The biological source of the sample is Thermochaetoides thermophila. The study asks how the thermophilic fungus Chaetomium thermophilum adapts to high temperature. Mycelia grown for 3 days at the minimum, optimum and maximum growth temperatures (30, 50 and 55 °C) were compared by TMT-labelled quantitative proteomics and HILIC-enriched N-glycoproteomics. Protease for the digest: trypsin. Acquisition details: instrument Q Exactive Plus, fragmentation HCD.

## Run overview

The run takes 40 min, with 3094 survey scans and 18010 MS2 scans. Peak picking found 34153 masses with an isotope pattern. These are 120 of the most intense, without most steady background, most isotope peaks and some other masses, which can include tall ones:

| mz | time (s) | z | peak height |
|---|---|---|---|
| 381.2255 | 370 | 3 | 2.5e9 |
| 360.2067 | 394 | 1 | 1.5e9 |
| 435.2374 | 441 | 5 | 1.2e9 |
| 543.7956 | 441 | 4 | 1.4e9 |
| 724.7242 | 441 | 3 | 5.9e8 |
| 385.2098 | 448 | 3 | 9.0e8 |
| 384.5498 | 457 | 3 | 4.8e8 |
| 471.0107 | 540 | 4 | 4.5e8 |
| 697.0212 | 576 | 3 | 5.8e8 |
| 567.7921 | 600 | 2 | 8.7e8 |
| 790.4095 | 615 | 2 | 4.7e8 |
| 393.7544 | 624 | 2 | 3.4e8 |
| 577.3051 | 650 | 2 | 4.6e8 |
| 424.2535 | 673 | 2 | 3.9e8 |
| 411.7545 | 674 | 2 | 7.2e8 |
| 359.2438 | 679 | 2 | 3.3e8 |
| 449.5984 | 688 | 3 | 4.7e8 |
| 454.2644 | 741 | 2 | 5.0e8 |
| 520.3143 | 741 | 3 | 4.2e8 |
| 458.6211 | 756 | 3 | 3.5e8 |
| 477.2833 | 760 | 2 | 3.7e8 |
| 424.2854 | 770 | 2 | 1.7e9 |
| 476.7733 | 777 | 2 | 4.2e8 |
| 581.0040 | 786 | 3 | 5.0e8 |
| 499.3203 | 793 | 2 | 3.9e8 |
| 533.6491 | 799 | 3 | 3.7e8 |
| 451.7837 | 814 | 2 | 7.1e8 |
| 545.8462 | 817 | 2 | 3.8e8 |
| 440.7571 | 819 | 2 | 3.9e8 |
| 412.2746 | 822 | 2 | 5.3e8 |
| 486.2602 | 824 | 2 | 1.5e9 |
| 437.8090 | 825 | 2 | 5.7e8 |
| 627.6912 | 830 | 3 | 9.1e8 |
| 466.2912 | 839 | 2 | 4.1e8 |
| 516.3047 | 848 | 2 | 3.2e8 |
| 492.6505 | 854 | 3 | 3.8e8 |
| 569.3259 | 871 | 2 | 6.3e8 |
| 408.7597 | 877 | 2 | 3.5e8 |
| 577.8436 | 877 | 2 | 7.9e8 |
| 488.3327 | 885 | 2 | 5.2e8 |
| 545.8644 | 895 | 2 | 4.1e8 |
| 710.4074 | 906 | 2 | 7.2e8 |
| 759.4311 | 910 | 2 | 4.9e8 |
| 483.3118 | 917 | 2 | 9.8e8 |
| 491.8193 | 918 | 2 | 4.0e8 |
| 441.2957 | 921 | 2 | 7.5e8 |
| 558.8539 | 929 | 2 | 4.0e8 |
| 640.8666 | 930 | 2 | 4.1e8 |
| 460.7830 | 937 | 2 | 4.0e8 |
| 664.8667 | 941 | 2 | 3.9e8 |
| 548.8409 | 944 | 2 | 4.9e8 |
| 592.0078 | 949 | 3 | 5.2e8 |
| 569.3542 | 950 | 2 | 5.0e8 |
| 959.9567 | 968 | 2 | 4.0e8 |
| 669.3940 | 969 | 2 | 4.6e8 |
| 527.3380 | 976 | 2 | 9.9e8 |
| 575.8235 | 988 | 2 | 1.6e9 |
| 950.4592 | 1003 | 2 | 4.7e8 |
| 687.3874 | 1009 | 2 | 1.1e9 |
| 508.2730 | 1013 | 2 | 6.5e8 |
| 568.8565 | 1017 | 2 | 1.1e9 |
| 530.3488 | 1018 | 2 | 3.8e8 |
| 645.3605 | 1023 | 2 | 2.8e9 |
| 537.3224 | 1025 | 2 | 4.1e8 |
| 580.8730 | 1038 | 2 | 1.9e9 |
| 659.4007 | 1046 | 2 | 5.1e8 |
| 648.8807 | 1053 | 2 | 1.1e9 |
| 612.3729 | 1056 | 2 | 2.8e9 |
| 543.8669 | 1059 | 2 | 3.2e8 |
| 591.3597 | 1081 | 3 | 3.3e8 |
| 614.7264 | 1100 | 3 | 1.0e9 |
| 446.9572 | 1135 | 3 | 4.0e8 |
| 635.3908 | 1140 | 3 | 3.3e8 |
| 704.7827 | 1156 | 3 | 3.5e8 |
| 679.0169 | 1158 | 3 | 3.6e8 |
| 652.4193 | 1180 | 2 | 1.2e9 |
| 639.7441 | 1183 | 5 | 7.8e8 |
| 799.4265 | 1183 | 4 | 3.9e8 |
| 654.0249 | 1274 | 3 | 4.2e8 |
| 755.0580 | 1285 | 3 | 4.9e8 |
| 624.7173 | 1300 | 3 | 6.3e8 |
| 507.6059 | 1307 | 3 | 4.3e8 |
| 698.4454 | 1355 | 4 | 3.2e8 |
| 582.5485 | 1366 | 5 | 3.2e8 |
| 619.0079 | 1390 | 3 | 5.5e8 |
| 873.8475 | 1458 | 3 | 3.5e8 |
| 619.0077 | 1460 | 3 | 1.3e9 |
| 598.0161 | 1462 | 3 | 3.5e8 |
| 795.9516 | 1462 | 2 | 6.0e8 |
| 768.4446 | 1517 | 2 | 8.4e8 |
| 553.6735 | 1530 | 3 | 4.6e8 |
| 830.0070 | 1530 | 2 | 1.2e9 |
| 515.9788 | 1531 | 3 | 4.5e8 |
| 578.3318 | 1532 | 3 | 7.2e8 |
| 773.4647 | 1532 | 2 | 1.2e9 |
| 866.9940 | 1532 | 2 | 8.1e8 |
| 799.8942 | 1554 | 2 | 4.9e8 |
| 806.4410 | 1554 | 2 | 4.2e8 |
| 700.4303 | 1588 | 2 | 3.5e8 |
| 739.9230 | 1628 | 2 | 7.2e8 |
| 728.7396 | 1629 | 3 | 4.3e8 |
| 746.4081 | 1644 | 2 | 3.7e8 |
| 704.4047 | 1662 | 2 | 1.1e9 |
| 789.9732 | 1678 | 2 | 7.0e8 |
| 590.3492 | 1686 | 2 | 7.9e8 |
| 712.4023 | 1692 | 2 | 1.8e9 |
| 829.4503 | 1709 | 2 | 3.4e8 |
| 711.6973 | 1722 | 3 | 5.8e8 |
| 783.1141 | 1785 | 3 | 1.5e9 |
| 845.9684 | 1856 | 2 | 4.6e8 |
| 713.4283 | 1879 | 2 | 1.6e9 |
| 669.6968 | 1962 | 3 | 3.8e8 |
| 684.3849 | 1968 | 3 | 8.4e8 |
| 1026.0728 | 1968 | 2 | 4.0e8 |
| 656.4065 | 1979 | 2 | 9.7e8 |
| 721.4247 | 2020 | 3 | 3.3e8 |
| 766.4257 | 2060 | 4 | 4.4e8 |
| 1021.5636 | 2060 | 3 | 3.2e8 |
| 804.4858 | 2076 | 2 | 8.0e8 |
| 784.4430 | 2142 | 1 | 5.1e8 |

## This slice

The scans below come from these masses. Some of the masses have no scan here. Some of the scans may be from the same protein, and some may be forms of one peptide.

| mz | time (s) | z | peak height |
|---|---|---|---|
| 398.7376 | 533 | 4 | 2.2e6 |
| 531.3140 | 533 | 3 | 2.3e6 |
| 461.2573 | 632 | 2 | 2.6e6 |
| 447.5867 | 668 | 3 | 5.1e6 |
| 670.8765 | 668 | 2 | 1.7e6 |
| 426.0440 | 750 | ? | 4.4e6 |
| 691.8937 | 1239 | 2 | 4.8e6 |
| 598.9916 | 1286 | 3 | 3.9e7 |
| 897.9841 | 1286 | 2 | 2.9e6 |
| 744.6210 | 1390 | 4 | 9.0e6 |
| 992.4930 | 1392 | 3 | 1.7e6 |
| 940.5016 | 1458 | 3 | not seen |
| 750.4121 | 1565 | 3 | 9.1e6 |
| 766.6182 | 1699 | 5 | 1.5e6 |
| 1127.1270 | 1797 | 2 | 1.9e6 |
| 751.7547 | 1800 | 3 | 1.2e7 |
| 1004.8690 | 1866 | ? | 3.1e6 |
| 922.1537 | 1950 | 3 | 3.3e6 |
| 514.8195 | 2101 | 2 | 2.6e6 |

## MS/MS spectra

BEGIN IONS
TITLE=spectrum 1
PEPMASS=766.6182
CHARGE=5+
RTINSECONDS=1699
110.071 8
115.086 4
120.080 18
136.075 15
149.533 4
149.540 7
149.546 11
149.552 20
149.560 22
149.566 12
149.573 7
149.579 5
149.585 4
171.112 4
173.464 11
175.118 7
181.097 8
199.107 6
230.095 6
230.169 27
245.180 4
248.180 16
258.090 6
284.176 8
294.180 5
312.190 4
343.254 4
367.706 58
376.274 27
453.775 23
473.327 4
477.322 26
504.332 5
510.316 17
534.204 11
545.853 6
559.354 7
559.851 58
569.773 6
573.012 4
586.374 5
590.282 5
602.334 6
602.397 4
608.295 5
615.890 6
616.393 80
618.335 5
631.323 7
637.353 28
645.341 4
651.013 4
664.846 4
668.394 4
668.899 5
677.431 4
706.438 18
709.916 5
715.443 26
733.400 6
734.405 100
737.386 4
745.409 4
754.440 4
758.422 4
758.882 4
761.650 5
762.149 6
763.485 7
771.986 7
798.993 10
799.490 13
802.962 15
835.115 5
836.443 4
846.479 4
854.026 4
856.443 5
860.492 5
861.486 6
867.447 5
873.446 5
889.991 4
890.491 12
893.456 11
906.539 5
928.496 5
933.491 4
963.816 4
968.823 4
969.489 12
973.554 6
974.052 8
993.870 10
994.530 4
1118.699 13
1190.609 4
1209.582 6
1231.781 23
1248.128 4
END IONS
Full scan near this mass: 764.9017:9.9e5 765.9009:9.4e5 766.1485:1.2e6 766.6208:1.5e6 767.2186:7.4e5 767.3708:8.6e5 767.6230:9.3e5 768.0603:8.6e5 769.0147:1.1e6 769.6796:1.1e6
Peptide: (+229.16)-FK(+229.16)GDIVIPTLYDDDGN(+0.98)K(+229.16)IDTSVPC(+57.02)TK(+229.16) [75%] or another sequence or form [25%]
Protein: Pyruvate carboxylase (CTHT_0073000, G0SHQ5, Chaetomium thermophilum), if the peptide is right
Ions assigned: y4+ (734.405); b7++ (616.393); b6++ (559.851); y4++ (367.706); y3+ (637.353); y1+ (376.274); tag ion (230.169); b9++ (715.443); y2+ (477.322); b7+ (1231.781); b4++ (453.775); b9-H2O++ (706.438); imm(F) (120.080); b5++ (510.316); imm(Y) (136.075); b6+ (1118.699); PT-H2O internal (181.097); b10++ (771.986); PT internal (199.107); PC(+57.02) internal (258.090); PC(+57.02)-CO internal (230.095); IPT-H2O internal (294.180); b4+ (906.539); N(+0.98)K(+229.16)I internal (586.374); PTLYD internal (590.282); PT-CO internal (171.112); y12++ (889.991); DGN(+0.98)K(+229.16) internal (645.341); IPT internal (312.190)

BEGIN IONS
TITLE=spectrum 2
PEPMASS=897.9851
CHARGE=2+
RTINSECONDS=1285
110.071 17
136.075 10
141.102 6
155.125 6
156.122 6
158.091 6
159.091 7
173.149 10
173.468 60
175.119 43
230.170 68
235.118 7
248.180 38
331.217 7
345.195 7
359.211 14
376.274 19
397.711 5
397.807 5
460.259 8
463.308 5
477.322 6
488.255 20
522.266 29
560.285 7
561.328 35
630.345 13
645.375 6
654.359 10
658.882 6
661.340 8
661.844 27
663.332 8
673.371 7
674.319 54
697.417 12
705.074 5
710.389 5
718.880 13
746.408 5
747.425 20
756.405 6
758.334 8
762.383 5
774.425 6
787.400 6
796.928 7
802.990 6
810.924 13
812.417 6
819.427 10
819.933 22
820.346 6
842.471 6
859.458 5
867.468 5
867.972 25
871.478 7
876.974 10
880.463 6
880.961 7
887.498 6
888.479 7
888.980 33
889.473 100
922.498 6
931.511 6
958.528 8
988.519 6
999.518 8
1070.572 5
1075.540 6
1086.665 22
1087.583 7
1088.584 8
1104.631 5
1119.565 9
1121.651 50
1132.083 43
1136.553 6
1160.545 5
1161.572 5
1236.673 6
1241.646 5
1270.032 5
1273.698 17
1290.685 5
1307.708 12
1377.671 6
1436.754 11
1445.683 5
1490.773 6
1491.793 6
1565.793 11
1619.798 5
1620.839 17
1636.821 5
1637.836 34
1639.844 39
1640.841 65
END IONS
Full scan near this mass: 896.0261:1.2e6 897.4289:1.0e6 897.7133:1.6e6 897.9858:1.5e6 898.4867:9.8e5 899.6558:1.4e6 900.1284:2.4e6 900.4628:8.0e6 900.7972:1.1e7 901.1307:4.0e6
Peptide: (+229.16)-EEADLK(+229.16)EAFER [99%]
Protein: Pyruvate carboxylase (CTHT_0073000, G0SHQ5, Chaetomium thermophilum)
Ions assigned: precursor-NH3++ (889.473); tag ion (230.170); b4+ (674.319); y7+ (1121.651); y1+ (175.119); y7++ (561.328); precursor-H2O++ (888.980); y4+ (522.266); b2+ (488.255); b10+ (1620.839); b7+ (1273.698); b1+ (359.211); b10++ (810.924); y10++ (718.880); y9+ (1307.708); y10+ (1436.754); y9++ (654.359); a2+ (460.259); a1+ (331.217); b5+ (787.400); b9+ (1491.793); y8+ (1236.673); y1-NH3+ (158.091); b9++ (746.408); y9-NH3+ (1290.685); y7-NH3+ (1104.631)

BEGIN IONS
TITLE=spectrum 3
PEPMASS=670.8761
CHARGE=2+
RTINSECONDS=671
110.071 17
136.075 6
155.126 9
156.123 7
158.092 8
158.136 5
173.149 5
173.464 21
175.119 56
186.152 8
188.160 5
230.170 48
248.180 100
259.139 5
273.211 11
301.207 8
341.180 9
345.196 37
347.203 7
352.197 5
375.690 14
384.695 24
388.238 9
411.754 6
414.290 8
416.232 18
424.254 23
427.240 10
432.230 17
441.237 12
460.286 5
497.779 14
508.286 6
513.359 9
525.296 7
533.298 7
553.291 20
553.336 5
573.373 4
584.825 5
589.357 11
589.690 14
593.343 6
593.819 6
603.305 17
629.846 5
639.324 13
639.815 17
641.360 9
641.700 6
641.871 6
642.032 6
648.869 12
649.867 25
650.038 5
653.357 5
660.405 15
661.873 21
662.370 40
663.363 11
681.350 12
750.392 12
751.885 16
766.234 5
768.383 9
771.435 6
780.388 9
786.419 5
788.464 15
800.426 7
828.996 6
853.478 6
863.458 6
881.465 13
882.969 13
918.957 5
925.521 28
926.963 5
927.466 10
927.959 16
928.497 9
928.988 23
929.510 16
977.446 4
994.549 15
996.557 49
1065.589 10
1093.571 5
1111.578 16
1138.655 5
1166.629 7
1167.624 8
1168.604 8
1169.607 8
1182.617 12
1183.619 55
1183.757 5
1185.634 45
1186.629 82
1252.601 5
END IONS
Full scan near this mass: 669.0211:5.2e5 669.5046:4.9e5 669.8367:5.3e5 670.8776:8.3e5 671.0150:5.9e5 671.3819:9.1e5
Peptide: (+229.16)-DAHQSLLATR [99%]
Protein: Pyruvate carboxylase (CTHT_0073000, G0SHQ5, Chaetomium thermophilum)
Ions assigned: y1+ (175.119); y9+ (996.557); tag ion (230.170); precursor-NH3++ (662.370); b1+ (345.196); y8+ (925.521); b5++ (384.695); precursor-H2O++ (661.873); b3+ (553.291); b2+ (416.232); imm(H) (110.071); b6-H2O++ (432.230); b7+ (994.549); y7+ (788.464); y6+ (660.405); b7++ (497.779); b5-H2O++ (375.690); b6+ (881.465); b6++ (441.237); b4+ (681.350); b8+ (1065.589); a2+ (388.238); b5+ (768.383); y1-NH3+ (158.092); b9+ isotope (1167.624); b9+ (1166.629); b8++ (533.298); y3+ (347.203); a3+ (525.296); b6-H2O+ (863.458); a6+ (853.478); y7-NH3+ (771.435); y4+ (460.286); y2-NH3+ (259.139); a4+ (653.357); y5+ (573.373)

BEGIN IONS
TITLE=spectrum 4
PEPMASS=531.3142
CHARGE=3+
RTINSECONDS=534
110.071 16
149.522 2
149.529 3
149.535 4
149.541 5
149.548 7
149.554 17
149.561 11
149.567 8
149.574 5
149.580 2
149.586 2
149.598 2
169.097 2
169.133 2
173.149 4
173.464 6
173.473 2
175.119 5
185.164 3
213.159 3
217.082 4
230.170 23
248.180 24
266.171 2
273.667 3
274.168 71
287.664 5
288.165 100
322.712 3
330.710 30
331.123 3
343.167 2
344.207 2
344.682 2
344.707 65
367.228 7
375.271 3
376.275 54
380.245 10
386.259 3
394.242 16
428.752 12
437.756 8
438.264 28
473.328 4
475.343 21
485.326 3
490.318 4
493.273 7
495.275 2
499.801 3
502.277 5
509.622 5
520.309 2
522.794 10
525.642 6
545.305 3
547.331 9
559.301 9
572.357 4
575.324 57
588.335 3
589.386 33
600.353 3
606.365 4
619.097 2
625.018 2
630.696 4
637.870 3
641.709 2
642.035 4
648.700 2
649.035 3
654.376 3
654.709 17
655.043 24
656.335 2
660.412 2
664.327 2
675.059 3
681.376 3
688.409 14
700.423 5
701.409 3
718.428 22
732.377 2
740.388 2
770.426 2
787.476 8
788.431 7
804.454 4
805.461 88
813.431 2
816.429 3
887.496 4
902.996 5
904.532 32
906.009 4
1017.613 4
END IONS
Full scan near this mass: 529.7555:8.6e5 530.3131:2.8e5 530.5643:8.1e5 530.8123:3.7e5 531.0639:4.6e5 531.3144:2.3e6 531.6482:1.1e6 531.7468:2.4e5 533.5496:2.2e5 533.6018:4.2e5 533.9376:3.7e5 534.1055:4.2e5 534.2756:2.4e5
Peptide: (+229.16)-HAHLVSENVK(+229.16) [99%]
Protein: NAD(P)-binding domain-containing protein (CTHT_0031900, G0S4W4, Chaetomium thermophilum)
Ions assigned: b3++ (288.165); y5+ (805.461); b4++ (344.707); b3+ (575.324); y1+ (376.275); y3+ (589.386); y6+ (904.532); b2+ (438.264); tag ion (230.170); y4+ (718.428); y2+ (475.343); b5++ (394.242); imm(H) (110.071); b4+ (688.409); b6-H2O++ (428.752); a3+ (547.331); b8++ (559.301); b5+ (787.476); b6++ (437.756); b1+ (367.228); y5-NH3+ (788.431); b7-H2O++ (493.273); precursor-NH3+++ (525.642); y4-H2O+ (700.423); b7++ (502.277); y3-NH3+ (572.357); y6-NH3+ (887.496); y7+ (1017.613); SE internal (217.082); LV-CO internal (185.164); SEN internal (331.123); LV internal (213.159); a4+ (660.412)

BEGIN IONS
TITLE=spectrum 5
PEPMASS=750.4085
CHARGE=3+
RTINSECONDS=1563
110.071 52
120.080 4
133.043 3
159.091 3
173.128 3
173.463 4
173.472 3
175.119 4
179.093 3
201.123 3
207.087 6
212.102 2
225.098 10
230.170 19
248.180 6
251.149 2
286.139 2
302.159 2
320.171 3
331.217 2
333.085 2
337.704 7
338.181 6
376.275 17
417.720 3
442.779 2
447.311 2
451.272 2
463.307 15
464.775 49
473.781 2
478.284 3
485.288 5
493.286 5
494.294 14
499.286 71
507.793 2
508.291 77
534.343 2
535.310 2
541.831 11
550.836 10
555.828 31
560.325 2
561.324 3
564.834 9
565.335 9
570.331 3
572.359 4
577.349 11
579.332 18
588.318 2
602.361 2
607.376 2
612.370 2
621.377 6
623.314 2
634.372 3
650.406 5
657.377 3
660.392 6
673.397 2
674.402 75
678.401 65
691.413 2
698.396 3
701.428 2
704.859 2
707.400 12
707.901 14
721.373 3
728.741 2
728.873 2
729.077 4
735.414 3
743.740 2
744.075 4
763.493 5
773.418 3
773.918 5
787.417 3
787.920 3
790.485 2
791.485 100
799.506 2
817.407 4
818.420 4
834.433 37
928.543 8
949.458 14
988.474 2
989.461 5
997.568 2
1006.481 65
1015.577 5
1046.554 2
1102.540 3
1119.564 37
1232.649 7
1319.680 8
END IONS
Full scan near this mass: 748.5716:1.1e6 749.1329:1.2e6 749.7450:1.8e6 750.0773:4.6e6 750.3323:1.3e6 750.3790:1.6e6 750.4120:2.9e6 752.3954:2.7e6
Peptide: (+229.16)-TFTVIHSIIGDC(+57.02)PNSK(+229.16) with an M+2 precursor [99%]
Protein: Extracellular protein (CTHT_0015740, G0S225, Chaetomium thermophilum)
Ions assigned: b5+ (791.485); b7++ (508.291); y4+ (674.402); b7-H2O++ (499.286); b4+ (678.401); y7+ (1006.481); imm(H) (110.071); b6++ (464.775); y8+ (1119.564); y5+ (834.433); b8-H2O++ (555.828); tag ion (230.170); b3+ (579.332); y1+ (376.275); y2+ (463.307); y6+ (949.458); b11++ isotope (707.901); b11++ (707.400); y3+ (577.349); HS internal (225.098); b8++ isotope (565.335); b8++ (564.834); y10+ (1319.680); b6+ (928.543); y9+ (1232.649); y4++ (337.704); IHS internal (338.181); HS-H2O internal (207.087); b4-H2O+ (660.392); b9++ (621.377); y7-NH3+ (989.461); b7+ (1015.577); a4+ (650.406); a5+ (763.493); imm(F) (120.080); precursor-NH3+++ (744.075); y5-NH3+ (817.407); y5++ (417.720); b11-H2O++ (698.396); b3-H2O+ (561.324); imm(C(cam)) (133.043); IHS-H2O internal (320.171); b12++ isotope (787.920); y8-NH3+ (1102.540); b12++ (787.417); TV-CO internal (173.128); y4-NH3+ (657.377); TV internal (201.123); b2+ (478.284); precursor-H2O+++ (743.740); b1+ (331.217); y11++ (728.873); y7-H2O+ (988.474); IGD internal (286.139); b7-H2O+ (997.568); GDC(+57.02) internal (333.085); IH internal (251.149); b9-H2O++ (612.370); y3-NH3+ (560.325); PN internal (212.102)

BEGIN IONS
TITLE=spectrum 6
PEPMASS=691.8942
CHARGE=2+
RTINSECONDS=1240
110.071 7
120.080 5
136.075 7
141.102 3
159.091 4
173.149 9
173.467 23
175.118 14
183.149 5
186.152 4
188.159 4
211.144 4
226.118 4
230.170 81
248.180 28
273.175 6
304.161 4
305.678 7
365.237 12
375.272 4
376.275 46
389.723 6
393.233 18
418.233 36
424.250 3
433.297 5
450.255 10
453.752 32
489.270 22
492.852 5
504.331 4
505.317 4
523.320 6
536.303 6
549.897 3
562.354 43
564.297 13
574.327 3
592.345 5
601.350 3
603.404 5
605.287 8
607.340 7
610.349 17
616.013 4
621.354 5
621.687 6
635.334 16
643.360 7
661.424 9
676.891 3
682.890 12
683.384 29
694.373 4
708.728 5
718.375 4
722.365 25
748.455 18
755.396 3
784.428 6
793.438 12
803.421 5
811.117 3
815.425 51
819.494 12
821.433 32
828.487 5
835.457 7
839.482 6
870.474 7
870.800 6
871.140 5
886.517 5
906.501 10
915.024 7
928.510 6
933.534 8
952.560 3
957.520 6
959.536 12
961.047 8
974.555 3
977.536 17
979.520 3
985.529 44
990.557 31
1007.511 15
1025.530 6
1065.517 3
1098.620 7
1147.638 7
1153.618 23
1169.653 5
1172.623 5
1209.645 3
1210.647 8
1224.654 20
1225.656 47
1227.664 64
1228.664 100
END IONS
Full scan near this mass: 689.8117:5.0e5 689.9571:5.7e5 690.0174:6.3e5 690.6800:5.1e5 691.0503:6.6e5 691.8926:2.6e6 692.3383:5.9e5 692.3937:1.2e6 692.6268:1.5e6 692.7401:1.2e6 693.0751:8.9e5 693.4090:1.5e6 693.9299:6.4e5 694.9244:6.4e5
Peptide: (+229.16)-YGNASVWK(+229.16) [99%]
Protein: Serine/threonine-protein phosphatase (CTHT_0002040, G0RZ82, Chaetomium thermophilum)
Ions assigned: tag ion (230.170); y1+ (376.275); y2+ (562.354); b6+ (821.433); y7+ (990.557); precursor-NH3++ (683.384); b5+ (722.365); y4+ (748.455); b1+ (393.233); b4+ (635.334); b7+ (1007.511); b3+ (564.297); y5+ (819.494); a6+ (793.438); precursor-H2O++ (682.890); a1+ (365.237); b2+ (450.255); y3+ (661.424); y6+ (933.534); a4+ (607.340); imm(Y) (136.075); a3+ (536.303); b6-H2O+ (803.421); imm(W) (159.091); a5+ (694.373); a7+ (979.520)

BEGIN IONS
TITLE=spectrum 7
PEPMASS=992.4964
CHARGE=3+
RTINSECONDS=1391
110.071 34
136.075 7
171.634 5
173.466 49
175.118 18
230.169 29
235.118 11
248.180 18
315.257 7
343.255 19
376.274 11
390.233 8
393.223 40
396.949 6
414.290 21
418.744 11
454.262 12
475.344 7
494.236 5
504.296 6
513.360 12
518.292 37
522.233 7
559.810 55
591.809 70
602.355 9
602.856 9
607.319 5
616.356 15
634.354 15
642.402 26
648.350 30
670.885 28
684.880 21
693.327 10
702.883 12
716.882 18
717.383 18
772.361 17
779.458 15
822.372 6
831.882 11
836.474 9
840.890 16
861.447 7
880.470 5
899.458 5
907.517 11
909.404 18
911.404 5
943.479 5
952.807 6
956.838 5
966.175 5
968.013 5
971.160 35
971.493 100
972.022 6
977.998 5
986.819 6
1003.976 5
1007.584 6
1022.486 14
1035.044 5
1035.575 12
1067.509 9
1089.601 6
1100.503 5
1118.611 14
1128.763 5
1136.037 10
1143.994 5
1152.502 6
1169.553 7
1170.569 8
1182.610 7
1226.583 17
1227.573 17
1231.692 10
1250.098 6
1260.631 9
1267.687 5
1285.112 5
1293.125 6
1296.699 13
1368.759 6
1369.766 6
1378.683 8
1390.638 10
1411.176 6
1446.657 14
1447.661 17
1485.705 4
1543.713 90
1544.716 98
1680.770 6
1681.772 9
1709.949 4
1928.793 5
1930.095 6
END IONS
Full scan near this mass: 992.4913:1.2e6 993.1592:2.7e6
Peptide: (+229.16)-IAVEHGAQM(+15.99)IHPGYGFLSENADFAR [99%]
Protein: Pyruvate carboxylase (CTHT_0073000, G0SHQ5, Chaetomium thermophilum)
Ions assigned: precursor-CH4SO+++ isotope (971.493); y14+ isotope (1544.716); y14+ (1543.713); b9++ (591.809); y3+ (393.223); b8++ (518.292); precursor-CH4SO+++ (971.160); imm(H) (110.071); b10++ (648.350); tag ion (230.169); b4+ (642.402); b2+ (414.290); b1+ (343.255); b11++ isotope (717.383); y1+ (175.118); y8+ (909.404); b11++ (716.882); y14++ (772.361); y11+ (1226.583); y13+ isotope (1447.661); y15++ (840.890); b5+ (779.458); b9-CH4SO+ (1118.611); y9+ (1022.486); y13+ (1446.657); b7++ (454.262); b8+ (1035.575); b3+ (513.360); y15-H2O++ (831.882); b6++ (418.744); b7+ (907.517); HP internal (235.118); y6+ (693.327); b10-CH4SO+ (1231.692); b6+ (836.474); y15+ isotope (1681.772); b5++ (390.233); a1+ (315.257); y10+ (1169.553); b9+ (1182.610); PGYGF internal (522.233); imm(Y) (136.075); precursor-NH3+++ (986.819); a8+ (1007.584); b11-CH4SO+ isotope (1369.766); b11-CH4SO+ (1368.759); y7+ (822.372); y15+ (1680.770)

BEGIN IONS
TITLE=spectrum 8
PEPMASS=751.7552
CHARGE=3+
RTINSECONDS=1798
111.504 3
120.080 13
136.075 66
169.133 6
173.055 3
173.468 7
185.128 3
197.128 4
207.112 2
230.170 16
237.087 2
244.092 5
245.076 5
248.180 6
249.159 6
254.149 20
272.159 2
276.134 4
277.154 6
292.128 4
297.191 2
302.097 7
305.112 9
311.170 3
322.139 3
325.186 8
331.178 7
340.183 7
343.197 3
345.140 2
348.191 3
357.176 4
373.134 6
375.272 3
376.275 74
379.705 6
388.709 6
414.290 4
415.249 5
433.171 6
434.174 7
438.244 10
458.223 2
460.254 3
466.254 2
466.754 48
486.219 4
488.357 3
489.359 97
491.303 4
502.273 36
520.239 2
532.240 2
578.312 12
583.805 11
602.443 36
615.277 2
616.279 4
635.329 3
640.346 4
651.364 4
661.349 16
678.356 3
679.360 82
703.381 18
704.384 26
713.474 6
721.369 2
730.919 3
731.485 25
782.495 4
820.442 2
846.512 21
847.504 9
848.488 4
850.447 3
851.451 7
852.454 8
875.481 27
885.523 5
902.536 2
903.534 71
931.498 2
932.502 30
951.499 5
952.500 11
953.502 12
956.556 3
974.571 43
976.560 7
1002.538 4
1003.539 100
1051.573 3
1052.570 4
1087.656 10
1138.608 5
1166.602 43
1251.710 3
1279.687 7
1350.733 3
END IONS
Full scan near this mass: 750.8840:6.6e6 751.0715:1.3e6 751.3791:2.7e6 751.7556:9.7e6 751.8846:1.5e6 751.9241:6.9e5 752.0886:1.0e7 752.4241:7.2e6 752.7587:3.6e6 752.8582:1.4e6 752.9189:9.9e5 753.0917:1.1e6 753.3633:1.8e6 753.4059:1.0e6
Peptide: (+229.16)-GQYTPVGAYLAGDEIIK(+229.16) [99%]
Protein: Pyruvate carboxylase (CTHT_0073000, G0SHQ5, Chaetomium thermophilum)
Ions assigned: b8+ (1003.539); y2+ (489.359); b4+ (679.360); y1+ (376.275); y6+ (903.534); imm(Y) (136.075); y7+ (974.571); b9+ (1166.602); y3+ (602.443); b7+ (932.502); b6+ (875.481); y4+ (731.485); y5+ (846.512); PVG internal (254.149); b4-H2O+ (661.349); tag ion (230.170); b3+ (578.312); y8+ (1087.656); PVGA internal (325.186); b10+ (1279.687); GDE internal (302.097); y4-H2O+ (713.474); AGDE internal (373.134); YL internal (277.154); PV-CO internal (169.133); YL-CO internal (249.159); a9+ (1138.608); DE internal (245.076); AGD internal (244.092); b2+ (415.249); y6-H2O+ (885.523); a4+ (651.364); QY internal (292.128); LAGD internal (357.176); PV internal (197.128); AYL internal (348.191); LA internal (185.128); b11+ (1350.733); y7-H2O+ (956.556); GD internal (173.055); y12-NH3++ (730.919)

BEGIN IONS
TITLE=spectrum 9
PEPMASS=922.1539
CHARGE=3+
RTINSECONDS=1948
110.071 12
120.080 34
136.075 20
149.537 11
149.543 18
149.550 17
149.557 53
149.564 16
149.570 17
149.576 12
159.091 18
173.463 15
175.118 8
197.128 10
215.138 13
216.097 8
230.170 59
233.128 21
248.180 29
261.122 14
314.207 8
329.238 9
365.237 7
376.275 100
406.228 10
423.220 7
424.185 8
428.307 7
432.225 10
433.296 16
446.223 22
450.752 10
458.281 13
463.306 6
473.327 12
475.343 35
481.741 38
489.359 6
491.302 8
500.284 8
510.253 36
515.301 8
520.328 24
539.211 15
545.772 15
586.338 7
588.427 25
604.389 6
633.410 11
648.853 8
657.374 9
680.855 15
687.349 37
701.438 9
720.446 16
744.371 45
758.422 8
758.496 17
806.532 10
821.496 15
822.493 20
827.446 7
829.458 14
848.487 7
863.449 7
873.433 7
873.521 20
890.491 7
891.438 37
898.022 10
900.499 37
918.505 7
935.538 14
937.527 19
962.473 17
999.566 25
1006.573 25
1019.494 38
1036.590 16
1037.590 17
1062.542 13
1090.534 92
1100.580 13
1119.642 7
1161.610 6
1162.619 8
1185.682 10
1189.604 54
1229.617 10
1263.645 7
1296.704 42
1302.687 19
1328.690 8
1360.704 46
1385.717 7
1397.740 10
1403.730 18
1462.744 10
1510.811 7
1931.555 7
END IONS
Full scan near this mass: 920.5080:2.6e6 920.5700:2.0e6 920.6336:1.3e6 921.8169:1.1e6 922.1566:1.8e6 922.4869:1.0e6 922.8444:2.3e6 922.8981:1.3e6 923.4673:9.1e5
Peptide: (+229.16)-LDGGN(+0.98)GFAGAVITPYYDSM(+15.99)LVK(+229.16) with an M+1 precursor [90%]
Protein: Pyruvate carboxylase (CTHT_0073000, G0SHQ5, Chaetomium thermophilum)
Ions assigned: y1+ (376.275); b10+ (1090.534); tag ion (230.170); b11+ (1189.604); y9+ (1360.704); b6+ (744.371); y9-CH4SO+ (1296.704); b9+ (1019.494); b5+ (687.349); b7+ (891.438); y2+ (475.343); imm(F) (120.080); y3+ (588.427); imm(Y) (136.075); y6-CH4SO+ (873.521); y5+ (822.493); y6+ (937.527); b12+ (1302.687); b13+ (1403.730); y7-CH4SO+ isotope (1037.590); y5-CH4SO+ (758.496); b8+ (962.473); y7-CH4SO+ (1036.590); y9++ (680.855); PYYD internal (539.211); a10+ (1062.542); b2+ (458.281); y7+ (1100.580); y10-CH4SO+ (1397.740); b3+ (515.301); VIT internal (314.207); a11+ isotope (1162.619); PYY internal (424.185); y9-CH4SO++ (648.853); y8+ (1263.645); b7-H2O+ (873.433); b13-H2O+ (1385.717); a7+ (863.449); a11+ (1161.610)

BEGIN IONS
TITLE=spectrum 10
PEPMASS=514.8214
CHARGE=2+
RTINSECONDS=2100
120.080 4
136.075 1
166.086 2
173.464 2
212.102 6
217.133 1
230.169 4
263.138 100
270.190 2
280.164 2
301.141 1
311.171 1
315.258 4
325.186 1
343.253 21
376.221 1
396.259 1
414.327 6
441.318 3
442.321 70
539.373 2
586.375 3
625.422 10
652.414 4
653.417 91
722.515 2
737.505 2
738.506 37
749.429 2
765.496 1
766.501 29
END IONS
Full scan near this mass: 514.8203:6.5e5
Peptide: (+229.16)-LVPNIPF [95%]
Protein: Pyruvate carboxylase (CTHT_0073000, G0SHQ5, Chaetomium thermophilum)
Ions assigned: y2+ (263.138); b4+ (653.417); b2+ (442.321); a5+ (738.506); b5+ (766.501); b1+ (343.253); a4+ (625.422); a2+ (414.327); PN internal (212.102); a1+ (315.258); imm(F) (120.080); tag ion (230.169); y1+ (166.086); b3+ (539.373); VPN internal (311.171); y3+ (376.221); PNI internal (325.186)

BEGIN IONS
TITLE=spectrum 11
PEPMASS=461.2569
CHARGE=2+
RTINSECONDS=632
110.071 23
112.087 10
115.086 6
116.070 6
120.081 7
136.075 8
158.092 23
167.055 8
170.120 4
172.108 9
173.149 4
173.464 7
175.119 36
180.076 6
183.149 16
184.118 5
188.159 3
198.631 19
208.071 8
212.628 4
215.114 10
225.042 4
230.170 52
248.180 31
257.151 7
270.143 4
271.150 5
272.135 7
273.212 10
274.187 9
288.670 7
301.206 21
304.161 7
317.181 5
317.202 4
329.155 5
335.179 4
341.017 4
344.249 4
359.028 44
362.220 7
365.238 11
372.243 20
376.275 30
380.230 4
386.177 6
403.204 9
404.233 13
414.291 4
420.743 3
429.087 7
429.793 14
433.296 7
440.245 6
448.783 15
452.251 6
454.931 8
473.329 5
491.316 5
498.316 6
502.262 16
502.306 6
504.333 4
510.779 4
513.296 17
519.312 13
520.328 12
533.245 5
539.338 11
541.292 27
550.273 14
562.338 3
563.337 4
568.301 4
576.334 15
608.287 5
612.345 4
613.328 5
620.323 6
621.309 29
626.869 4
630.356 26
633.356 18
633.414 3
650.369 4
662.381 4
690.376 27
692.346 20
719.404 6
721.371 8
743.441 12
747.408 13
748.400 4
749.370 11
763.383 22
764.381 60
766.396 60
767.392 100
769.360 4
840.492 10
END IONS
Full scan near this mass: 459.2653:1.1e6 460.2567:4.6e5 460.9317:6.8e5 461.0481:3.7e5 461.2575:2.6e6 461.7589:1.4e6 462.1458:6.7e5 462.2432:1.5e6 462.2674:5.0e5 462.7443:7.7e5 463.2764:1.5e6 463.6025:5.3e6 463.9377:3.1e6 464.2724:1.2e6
Peptide: (+229.16)-AAFGGGGR [99%]
Protein: Pyruvate carboxylase (CTHT_0073000, G0SHQ5, Chaetomium thermophilum)
Ions assigned: tag ion (230.170); y1+ (175.119); y7+ (621.309); b6+ (690.376); y1-NH3+ (158.092); b1+ (301.206); b2+ (372.243); b5+ (633.356); b4+ (576.334); y6+ (550.273); b3+ (519.312); y2-NH3+ (215.114); a1+ (273.212); imm(R-NH3) (112.087); y5+ (403.204); imm(F) (120.081); y3-NH3+ (272.135); y5-NH3+ (386.177); precursor-H2O++ (452.251); y3-H2O+ (271.150); y6-NH3+ (533.245); y4-NH3+ (329.155); a3+ (491.316); a2+ (344.249); a6+ (662.381)

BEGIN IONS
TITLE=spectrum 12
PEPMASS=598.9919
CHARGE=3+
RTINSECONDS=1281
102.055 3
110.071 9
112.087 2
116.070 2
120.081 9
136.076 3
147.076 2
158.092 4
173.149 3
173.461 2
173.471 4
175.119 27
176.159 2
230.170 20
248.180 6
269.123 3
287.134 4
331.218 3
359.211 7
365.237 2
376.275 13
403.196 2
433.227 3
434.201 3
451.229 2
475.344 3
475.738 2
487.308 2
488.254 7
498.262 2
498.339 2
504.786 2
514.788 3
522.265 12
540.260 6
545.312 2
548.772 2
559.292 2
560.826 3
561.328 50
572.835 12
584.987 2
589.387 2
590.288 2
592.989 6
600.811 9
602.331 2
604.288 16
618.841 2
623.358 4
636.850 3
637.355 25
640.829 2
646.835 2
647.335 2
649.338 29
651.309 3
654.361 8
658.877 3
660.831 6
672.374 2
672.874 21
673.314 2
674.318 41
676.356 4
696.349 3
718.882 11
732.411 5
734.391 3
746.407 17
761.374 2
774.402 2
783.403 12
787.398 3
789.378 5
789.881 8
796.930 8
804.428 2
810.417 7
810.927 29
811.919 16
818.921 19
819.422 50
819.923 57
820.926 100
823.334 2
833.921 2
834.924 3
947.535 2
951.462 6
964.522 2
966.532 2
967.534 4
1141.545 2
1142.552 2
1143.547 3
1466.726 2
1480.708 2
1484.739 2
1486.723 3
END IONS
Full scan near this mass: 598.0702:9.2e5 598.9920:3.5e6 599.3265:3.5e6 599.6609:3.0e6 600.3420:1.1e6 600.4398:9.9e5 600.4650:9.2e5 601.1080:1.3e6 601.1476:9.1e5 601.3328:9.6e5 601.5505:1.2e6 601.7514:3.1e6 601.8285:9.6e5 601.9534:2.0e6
Same neutral mass as scan 2, at another charge and at about the same time. The peaks in common include scan 2's b5+, b9++, b10++, y1+, y4+, y7++, y9++ and y10++.
Peptide: (+229.16)-EEADLK(+229.16)EAFER [99%]
Protein: Pyruvate carboxylase (CTHT_0073000, G0SHQ5, Chaetomium thermophilum)
Ions assigned: y7++ (561.328); b4+ (674.318); b10++ (810.927); y1+ (175.119); b7++ (637.355); b8++ (672.874); tag ion (230.170); b9++ (746.407); y4+ (522.265); b6++ (572.835); y10++ (718.882); imm(F) (120.081); y9++ (654.361); b1+ (359.211); b2+ (488.254); precursor-H2O+++ (592.989); y1-NH3+ (158.092); y2-NH3+ (287.134); y3-NH3+ (434.201); b5+ (787.398); y5+ (651.309); a1+ (331.218); imm(E) (102.055); b3+ (559.292); imm(R-NH3) (112.087); y8++ (618.841); y3+ (451.229); y6++ (504.786)

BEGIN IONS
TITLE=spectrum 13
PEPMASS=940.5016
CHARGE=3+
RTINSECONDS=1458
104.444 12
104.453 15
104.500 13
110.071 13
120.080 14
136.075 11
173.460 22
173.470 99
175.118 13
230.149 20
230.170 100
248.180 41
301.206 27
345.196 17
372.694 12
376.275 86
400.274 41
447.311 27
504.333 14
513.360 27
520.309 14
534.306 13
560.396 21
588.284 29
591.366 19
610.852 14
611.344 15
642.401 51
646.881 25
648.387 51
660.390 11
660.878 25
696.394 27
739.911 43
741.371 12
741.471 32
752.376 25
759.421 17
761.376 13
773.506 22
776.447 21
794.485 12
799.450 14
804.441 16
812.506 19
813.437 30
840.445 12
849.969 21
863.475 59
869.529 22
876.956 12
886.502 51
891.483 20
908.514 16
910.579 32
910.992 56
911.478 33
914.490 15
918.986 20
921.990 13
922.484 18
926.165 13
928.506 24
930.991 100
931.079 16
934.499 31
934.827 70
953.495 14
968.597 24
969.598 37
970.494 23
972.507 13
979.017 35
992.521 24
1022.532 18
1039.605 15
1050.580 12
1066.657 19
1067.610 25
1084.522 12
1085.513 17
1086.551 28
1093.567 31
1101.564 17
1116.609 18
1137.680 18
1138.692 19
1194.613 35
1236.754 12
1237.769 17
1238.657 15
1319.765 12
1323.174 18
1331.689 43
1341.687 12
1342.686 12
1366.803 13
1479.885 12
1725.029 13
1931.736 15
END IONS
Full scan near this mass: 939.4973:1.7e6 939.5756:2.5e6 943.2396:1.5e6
Peptide: (+229.16)-DQDRLPLPGVASFTTESQGSQK(+229.16) [99%]
Protein: Acetyltransferase-like protein (CTHT_0045110, G0S9A3, Chaetomium thermophilum)
Ions assigned: tag ion (230.170); y1+ (376.275); precursor-NH3+++ (934.827); y6+ (863.475); y4+ (648.387); b12++ (739.911); b16++ (979.017); y9+ (1194.613); precursor-H2O+++ (934.499); y8+ (1093.567); b13++ (813.437); b3+ (588.284); b18++ (1086.551); b11++ (696.394); b7+ (1067.610); b10++ (660.878); y7+ (992.521); b16-NH3++ (970.494); y5+ (776.447); y3+ (591.366); y19++ (1116.609); b17++ (1022.532); b1+ (345.196); y5-NH3+ (759.421); b13-H2O++ (804.441); b9++ (611.344); b15++ (914.490); a7+ (1039.605); imm(F) (120.080); y2+ (504.333); b7++ (534.306); b4++ (372.694); y12-H2O++ (741.371); y10+ isotope (1342.686); y15++ (876.956); y10+ (1341.687); b7-NH3+ (1050.580); b5-NH3+ (840.445)

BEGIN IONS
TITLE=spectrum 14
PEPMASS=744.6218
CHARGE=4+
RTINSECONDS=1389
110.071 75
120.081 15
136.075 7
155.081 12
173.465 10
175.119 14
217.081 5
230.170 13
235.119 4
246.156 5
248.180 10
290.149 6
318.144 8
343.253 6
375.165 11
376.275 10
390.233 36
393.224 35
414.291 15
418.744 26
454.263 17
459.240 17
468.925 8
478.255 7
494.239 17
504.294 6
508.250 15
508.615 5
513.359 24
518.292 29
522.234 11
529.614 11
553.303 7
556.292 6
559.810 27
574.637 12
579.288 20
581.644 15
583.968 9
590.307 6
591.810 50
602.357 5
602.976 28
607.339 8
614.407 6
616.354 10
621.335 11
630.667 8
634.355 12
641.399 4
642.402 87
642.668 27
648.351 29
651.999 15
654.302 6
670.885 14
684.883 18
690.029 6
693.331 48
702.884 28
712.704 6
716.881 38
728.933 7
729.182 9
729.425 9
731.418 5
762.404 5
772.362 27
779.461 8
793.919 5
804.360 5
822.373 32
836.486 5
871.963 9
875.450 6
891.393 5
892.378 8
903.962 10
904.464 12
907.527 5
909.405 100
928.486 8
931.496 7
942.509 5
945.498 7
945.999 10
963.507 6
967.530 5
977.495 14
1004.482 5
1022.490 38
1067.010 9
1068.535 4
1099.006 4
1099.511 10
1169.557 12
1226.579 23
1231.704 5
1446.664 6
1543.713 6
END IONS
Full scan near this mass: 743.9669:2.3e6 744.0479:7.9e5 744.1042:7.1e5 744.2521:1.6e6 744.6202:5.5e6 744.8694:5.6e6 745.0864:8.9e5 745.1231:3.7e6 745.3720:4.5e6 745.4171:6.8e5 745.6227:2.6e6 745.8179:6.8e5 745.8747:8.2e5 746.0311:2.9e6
The same neutral mass as scan 7, in a different charge state and at about the same time. Shared peaks include scan 7's y7+, y8+, y9+, y10+, y11+, y13+, y14+ and y14++.
Peptide: (+229.16)-IAVEHGAQM(+15.99)IHPGYGFLSENADFAR [99%]
Protein: Pyruvate carboxylase (CTHT_0073000, G0SHQ5, Chaetomium thermophilum)
Ions assigned: y8+ (909.405); b4+ (642.402); imm(H) (110.071); b9++ (591.810); y6+ (693.331); b11++ (716.881); y9+ (1022.490); b5++ (390.233); y3+ (393.224); y7+ (822.373); b10++ (648.351); b8++ (518.292); b15+++ (602.976); y14++ (772.362); b6++ (418.744); b3+ (513.359); y11+ (1226.579); y5+ (579.288); b7++ (454.263); b2+ (414.291); b16+++ (651.999); y4+ (508.250); imm(F) (120.081); b16++ (977.495); y1+ (175.119); tag ion (230.170); b15++ isotope (904.464); PG internal (155.081); y10+ (1169.557); b13+++ (529.614); PGYG internal (375.165); PGYGF internal (522.234); b15++ (903.962); y20++ isotope (1099.511); b14+++ (583.968); y20-CH4SO++ (1067.010); b5+ (779.461); y8-NH3+ (892.378); PGY internal (318.144); imm(Y) (136.075); b11+++ (478.255); b14++ (875.450); y5++ (290.149); b1+ (343.253); y14+ (1543.713); a4+ (614.407); y13+ (1446.664); y9-H2O+ (1004.482); y8-H2O+ (891.393); y7-H2O+ (804.360); y2+ (246.156); b10-CH4SO+ (1231.704); b13++ (793.919); SE internal (217.081); b6+ (836.486); b7+ (907.527); HP internal (235.119); y20++ (1099.006)

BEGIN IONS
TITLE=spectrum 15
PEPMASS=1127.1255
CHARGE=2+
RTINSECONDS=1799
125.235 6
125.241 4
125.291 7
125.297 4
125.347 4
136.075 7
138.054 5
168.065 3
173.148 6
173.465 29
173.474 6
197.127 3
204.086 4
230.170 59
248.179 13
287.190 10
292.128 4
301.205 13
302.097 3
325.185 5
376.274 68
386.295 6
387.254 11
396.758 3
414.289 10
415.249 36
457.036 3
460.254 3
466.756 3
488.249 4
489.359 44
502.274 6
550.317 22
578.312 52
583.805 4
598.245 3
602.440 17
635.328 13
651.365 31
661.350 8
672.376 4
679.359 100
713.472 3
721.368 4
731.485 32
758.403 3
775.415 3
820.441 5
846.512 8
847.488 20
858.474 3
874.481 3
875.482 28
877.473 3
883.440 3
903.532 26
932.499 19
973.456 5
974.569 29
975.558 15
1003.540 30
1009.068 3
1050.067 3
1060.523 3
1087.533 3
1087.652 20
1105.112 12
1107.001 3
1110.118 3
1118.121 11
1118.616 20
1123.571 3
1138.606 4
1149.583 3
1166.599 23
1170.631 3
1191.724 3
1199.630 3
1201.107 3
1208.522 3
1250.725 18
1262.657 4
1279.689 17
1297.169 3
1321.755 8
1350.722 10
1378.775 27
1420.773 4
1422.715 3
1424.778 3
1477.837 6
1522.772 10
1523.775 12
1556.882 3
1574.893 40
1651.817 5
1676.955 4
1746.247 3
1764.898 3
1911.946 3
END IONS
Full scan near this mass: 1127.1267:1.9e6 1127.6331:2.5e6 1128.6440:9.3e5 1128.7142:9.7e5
The same neutral mass as scan 8, in a different charge state and at about the same time. Shared peaks include scan 8's y1+, y2+, y3+, y4+, y5+, y6+, y7+ and y8+.
Peptide: (+229.16)-GQYTPVGAYLAGDEIIK(+229.16) [99%]
Protein: Pyruvate carboxylase (CTHT_0073000, G0SHQ5, Chaetomium thermophilum)
Ions assigned: b4+ (679.359); y1+ (376.274); tag ion (230.170); b3+ (578.312); y2+ (489.359); y13+ (1574.893); b2+ (415.249); y4+ (731.485); a4+ (651.365); b8+ (1003.540); y7+ (974.569); b6+ (875.482); y11+ (1378.775); y6+ (903.532); b9+ (1166.599); a3+ (550.317); y8+ (1087.652); a6+ (847.488); precursor-NH3++ (1118.616); b7+ (932.499); y9+ (1250.725); y3+ (602.440); b10+ (1279.689); b13+ isotope (1523.775); precursor-H2O++ (1118.121); a2+ (387.254); b1+ (287.190); b13+ (1522.772); b11+ (1350.722); y10+ (1321.755); y5+ (846.512); b4-H2O+ (661.350); imm(Y) (136.075); y12+ (1477.837); b14+ (1651.817); PVGA internal (325.185); a9+ (1138.606); QY internal (292.128); b10-NH3+ (1262.657); PVGAY internal (488.249); y4-H2O+ (713.472); b15+ (1764.898); PV internal (197.127); b9-NH3+ (1149.583); b5-H2O+ (758.403); y13-H2O+ (1556.882); GDE internal (302.097)

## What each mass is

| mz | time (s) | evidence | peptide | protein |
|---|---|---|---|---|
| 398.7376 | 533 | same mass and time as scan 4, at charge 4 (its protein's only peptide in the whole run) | (+229.16)-HAHLVSENVK(+229.16) | NAD(P)-binding domain-containing protein (G0S4W4) (rests on one peptide) |
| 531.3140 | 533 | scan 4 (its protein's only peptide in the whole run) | (+229.16)-HAHLVSENVK(+229.16) | NAD(P)-binding domain-containing protein (G0S4W4) (rests on one peptide) |
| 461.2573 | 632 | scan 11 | (+229.16)-AAFGGGGR | Pyruvate carboxylase (G0SHQ5) |
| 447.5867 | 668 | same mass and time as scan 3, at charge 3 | (+229.16)-DAHQSLLATR | Pyruvate carboxylase (G0SHQ5) |
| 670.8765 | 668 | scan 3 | (+229.16)-DAHQSLLATR | Pyruvate carboxylase (G0SHQ5) |
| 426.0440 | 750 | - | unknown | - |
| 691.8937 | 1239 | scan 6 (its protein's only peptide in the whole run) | (+229.16)-YGNASVWK(+229.16) | Serine/threonine-protein phosphatase (G0RZ82) (rests on one peptide) |
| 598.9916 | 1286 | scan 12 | (+229.16)-EEADLK(+229.16)EAFER | Pyruvate carboxylase (G0SHQ5) |
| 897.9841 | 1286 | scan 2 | (+229.16)-EEADLK(+229.16)EAFER | Pyruvate carboxylase (G0SHQ5) |
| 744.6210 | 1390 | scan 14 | (+229.16)-IAVEHGAQM(+15.99)IHPGYGFLSENADFAR | Pyruvate carboxylase (G0SHQ5) |
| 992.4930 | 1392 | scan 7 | (+229.16)-IAVEHGAQM(+15.99)IHPGYGFLSENADFAR | Pyruvate carboxylase (G0SHQ5) |
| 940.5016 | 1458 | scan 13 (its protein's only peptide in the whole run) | (+229.16)-DQDRLPLPGVASFTTESQGSQK(+229.16) | Acetyltransferase-like protein (G0S9A3) (rests on one peptide) |
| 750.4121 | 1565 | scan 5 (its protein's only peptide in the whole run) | (+229.16)-TFTVIHSIIGDC(+57.02)PNSK(+229.16) with an M+2 precursor | Extracellular protein (G0S225) (rests on one peptide) |
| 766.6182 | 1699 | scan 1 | (+229.16)-FK(+229.16)GDIVIPTLYDDDGN(+0.98)K(+229.16)IDTSVPC(+57.02)TK(+229.16) (uncertain) | Pyruvate carboxylase (G0SHQ5), if the peptide is right |
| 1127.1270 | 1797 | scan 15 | (+229.16)-GQYTPVGAYLAGDEIIK(+229.16) | Pyruvate carboxylase (G0SHQ5) |
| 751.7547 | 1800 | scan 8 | (+229.16)-GQYTPVGAYLAGDEIIK(+229.16) | Pyruvate carboxylase (G0SHQ5) |
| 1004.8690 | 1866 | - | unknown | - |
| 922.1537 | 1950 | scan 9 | (+229.16)-LDGGN(+0.98)GFAGAVITPYYDSM(+15.99)LVK(+229.16) with an M+1 precursor | Pyruvate carboxylase (G0SHQ5) |
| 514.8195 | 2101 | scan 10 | (+229.16)-LVPNIPF | Pyruvate carboxylase (G0SHQ5) |

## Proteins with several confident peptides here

- Scans 2, 3, 7, 8, 9, 10, 11, 12, 14 and 15: 7 peptides of Pyruvate carboxylase (CTHT_0073000, G0SHQ5, Chaetomium thermophilum). These scans cover residues 91-132, 198-205, 212-222, 410-431, 584-593 and 645-651 of its 1192 residues. Scan 1 may belong here too.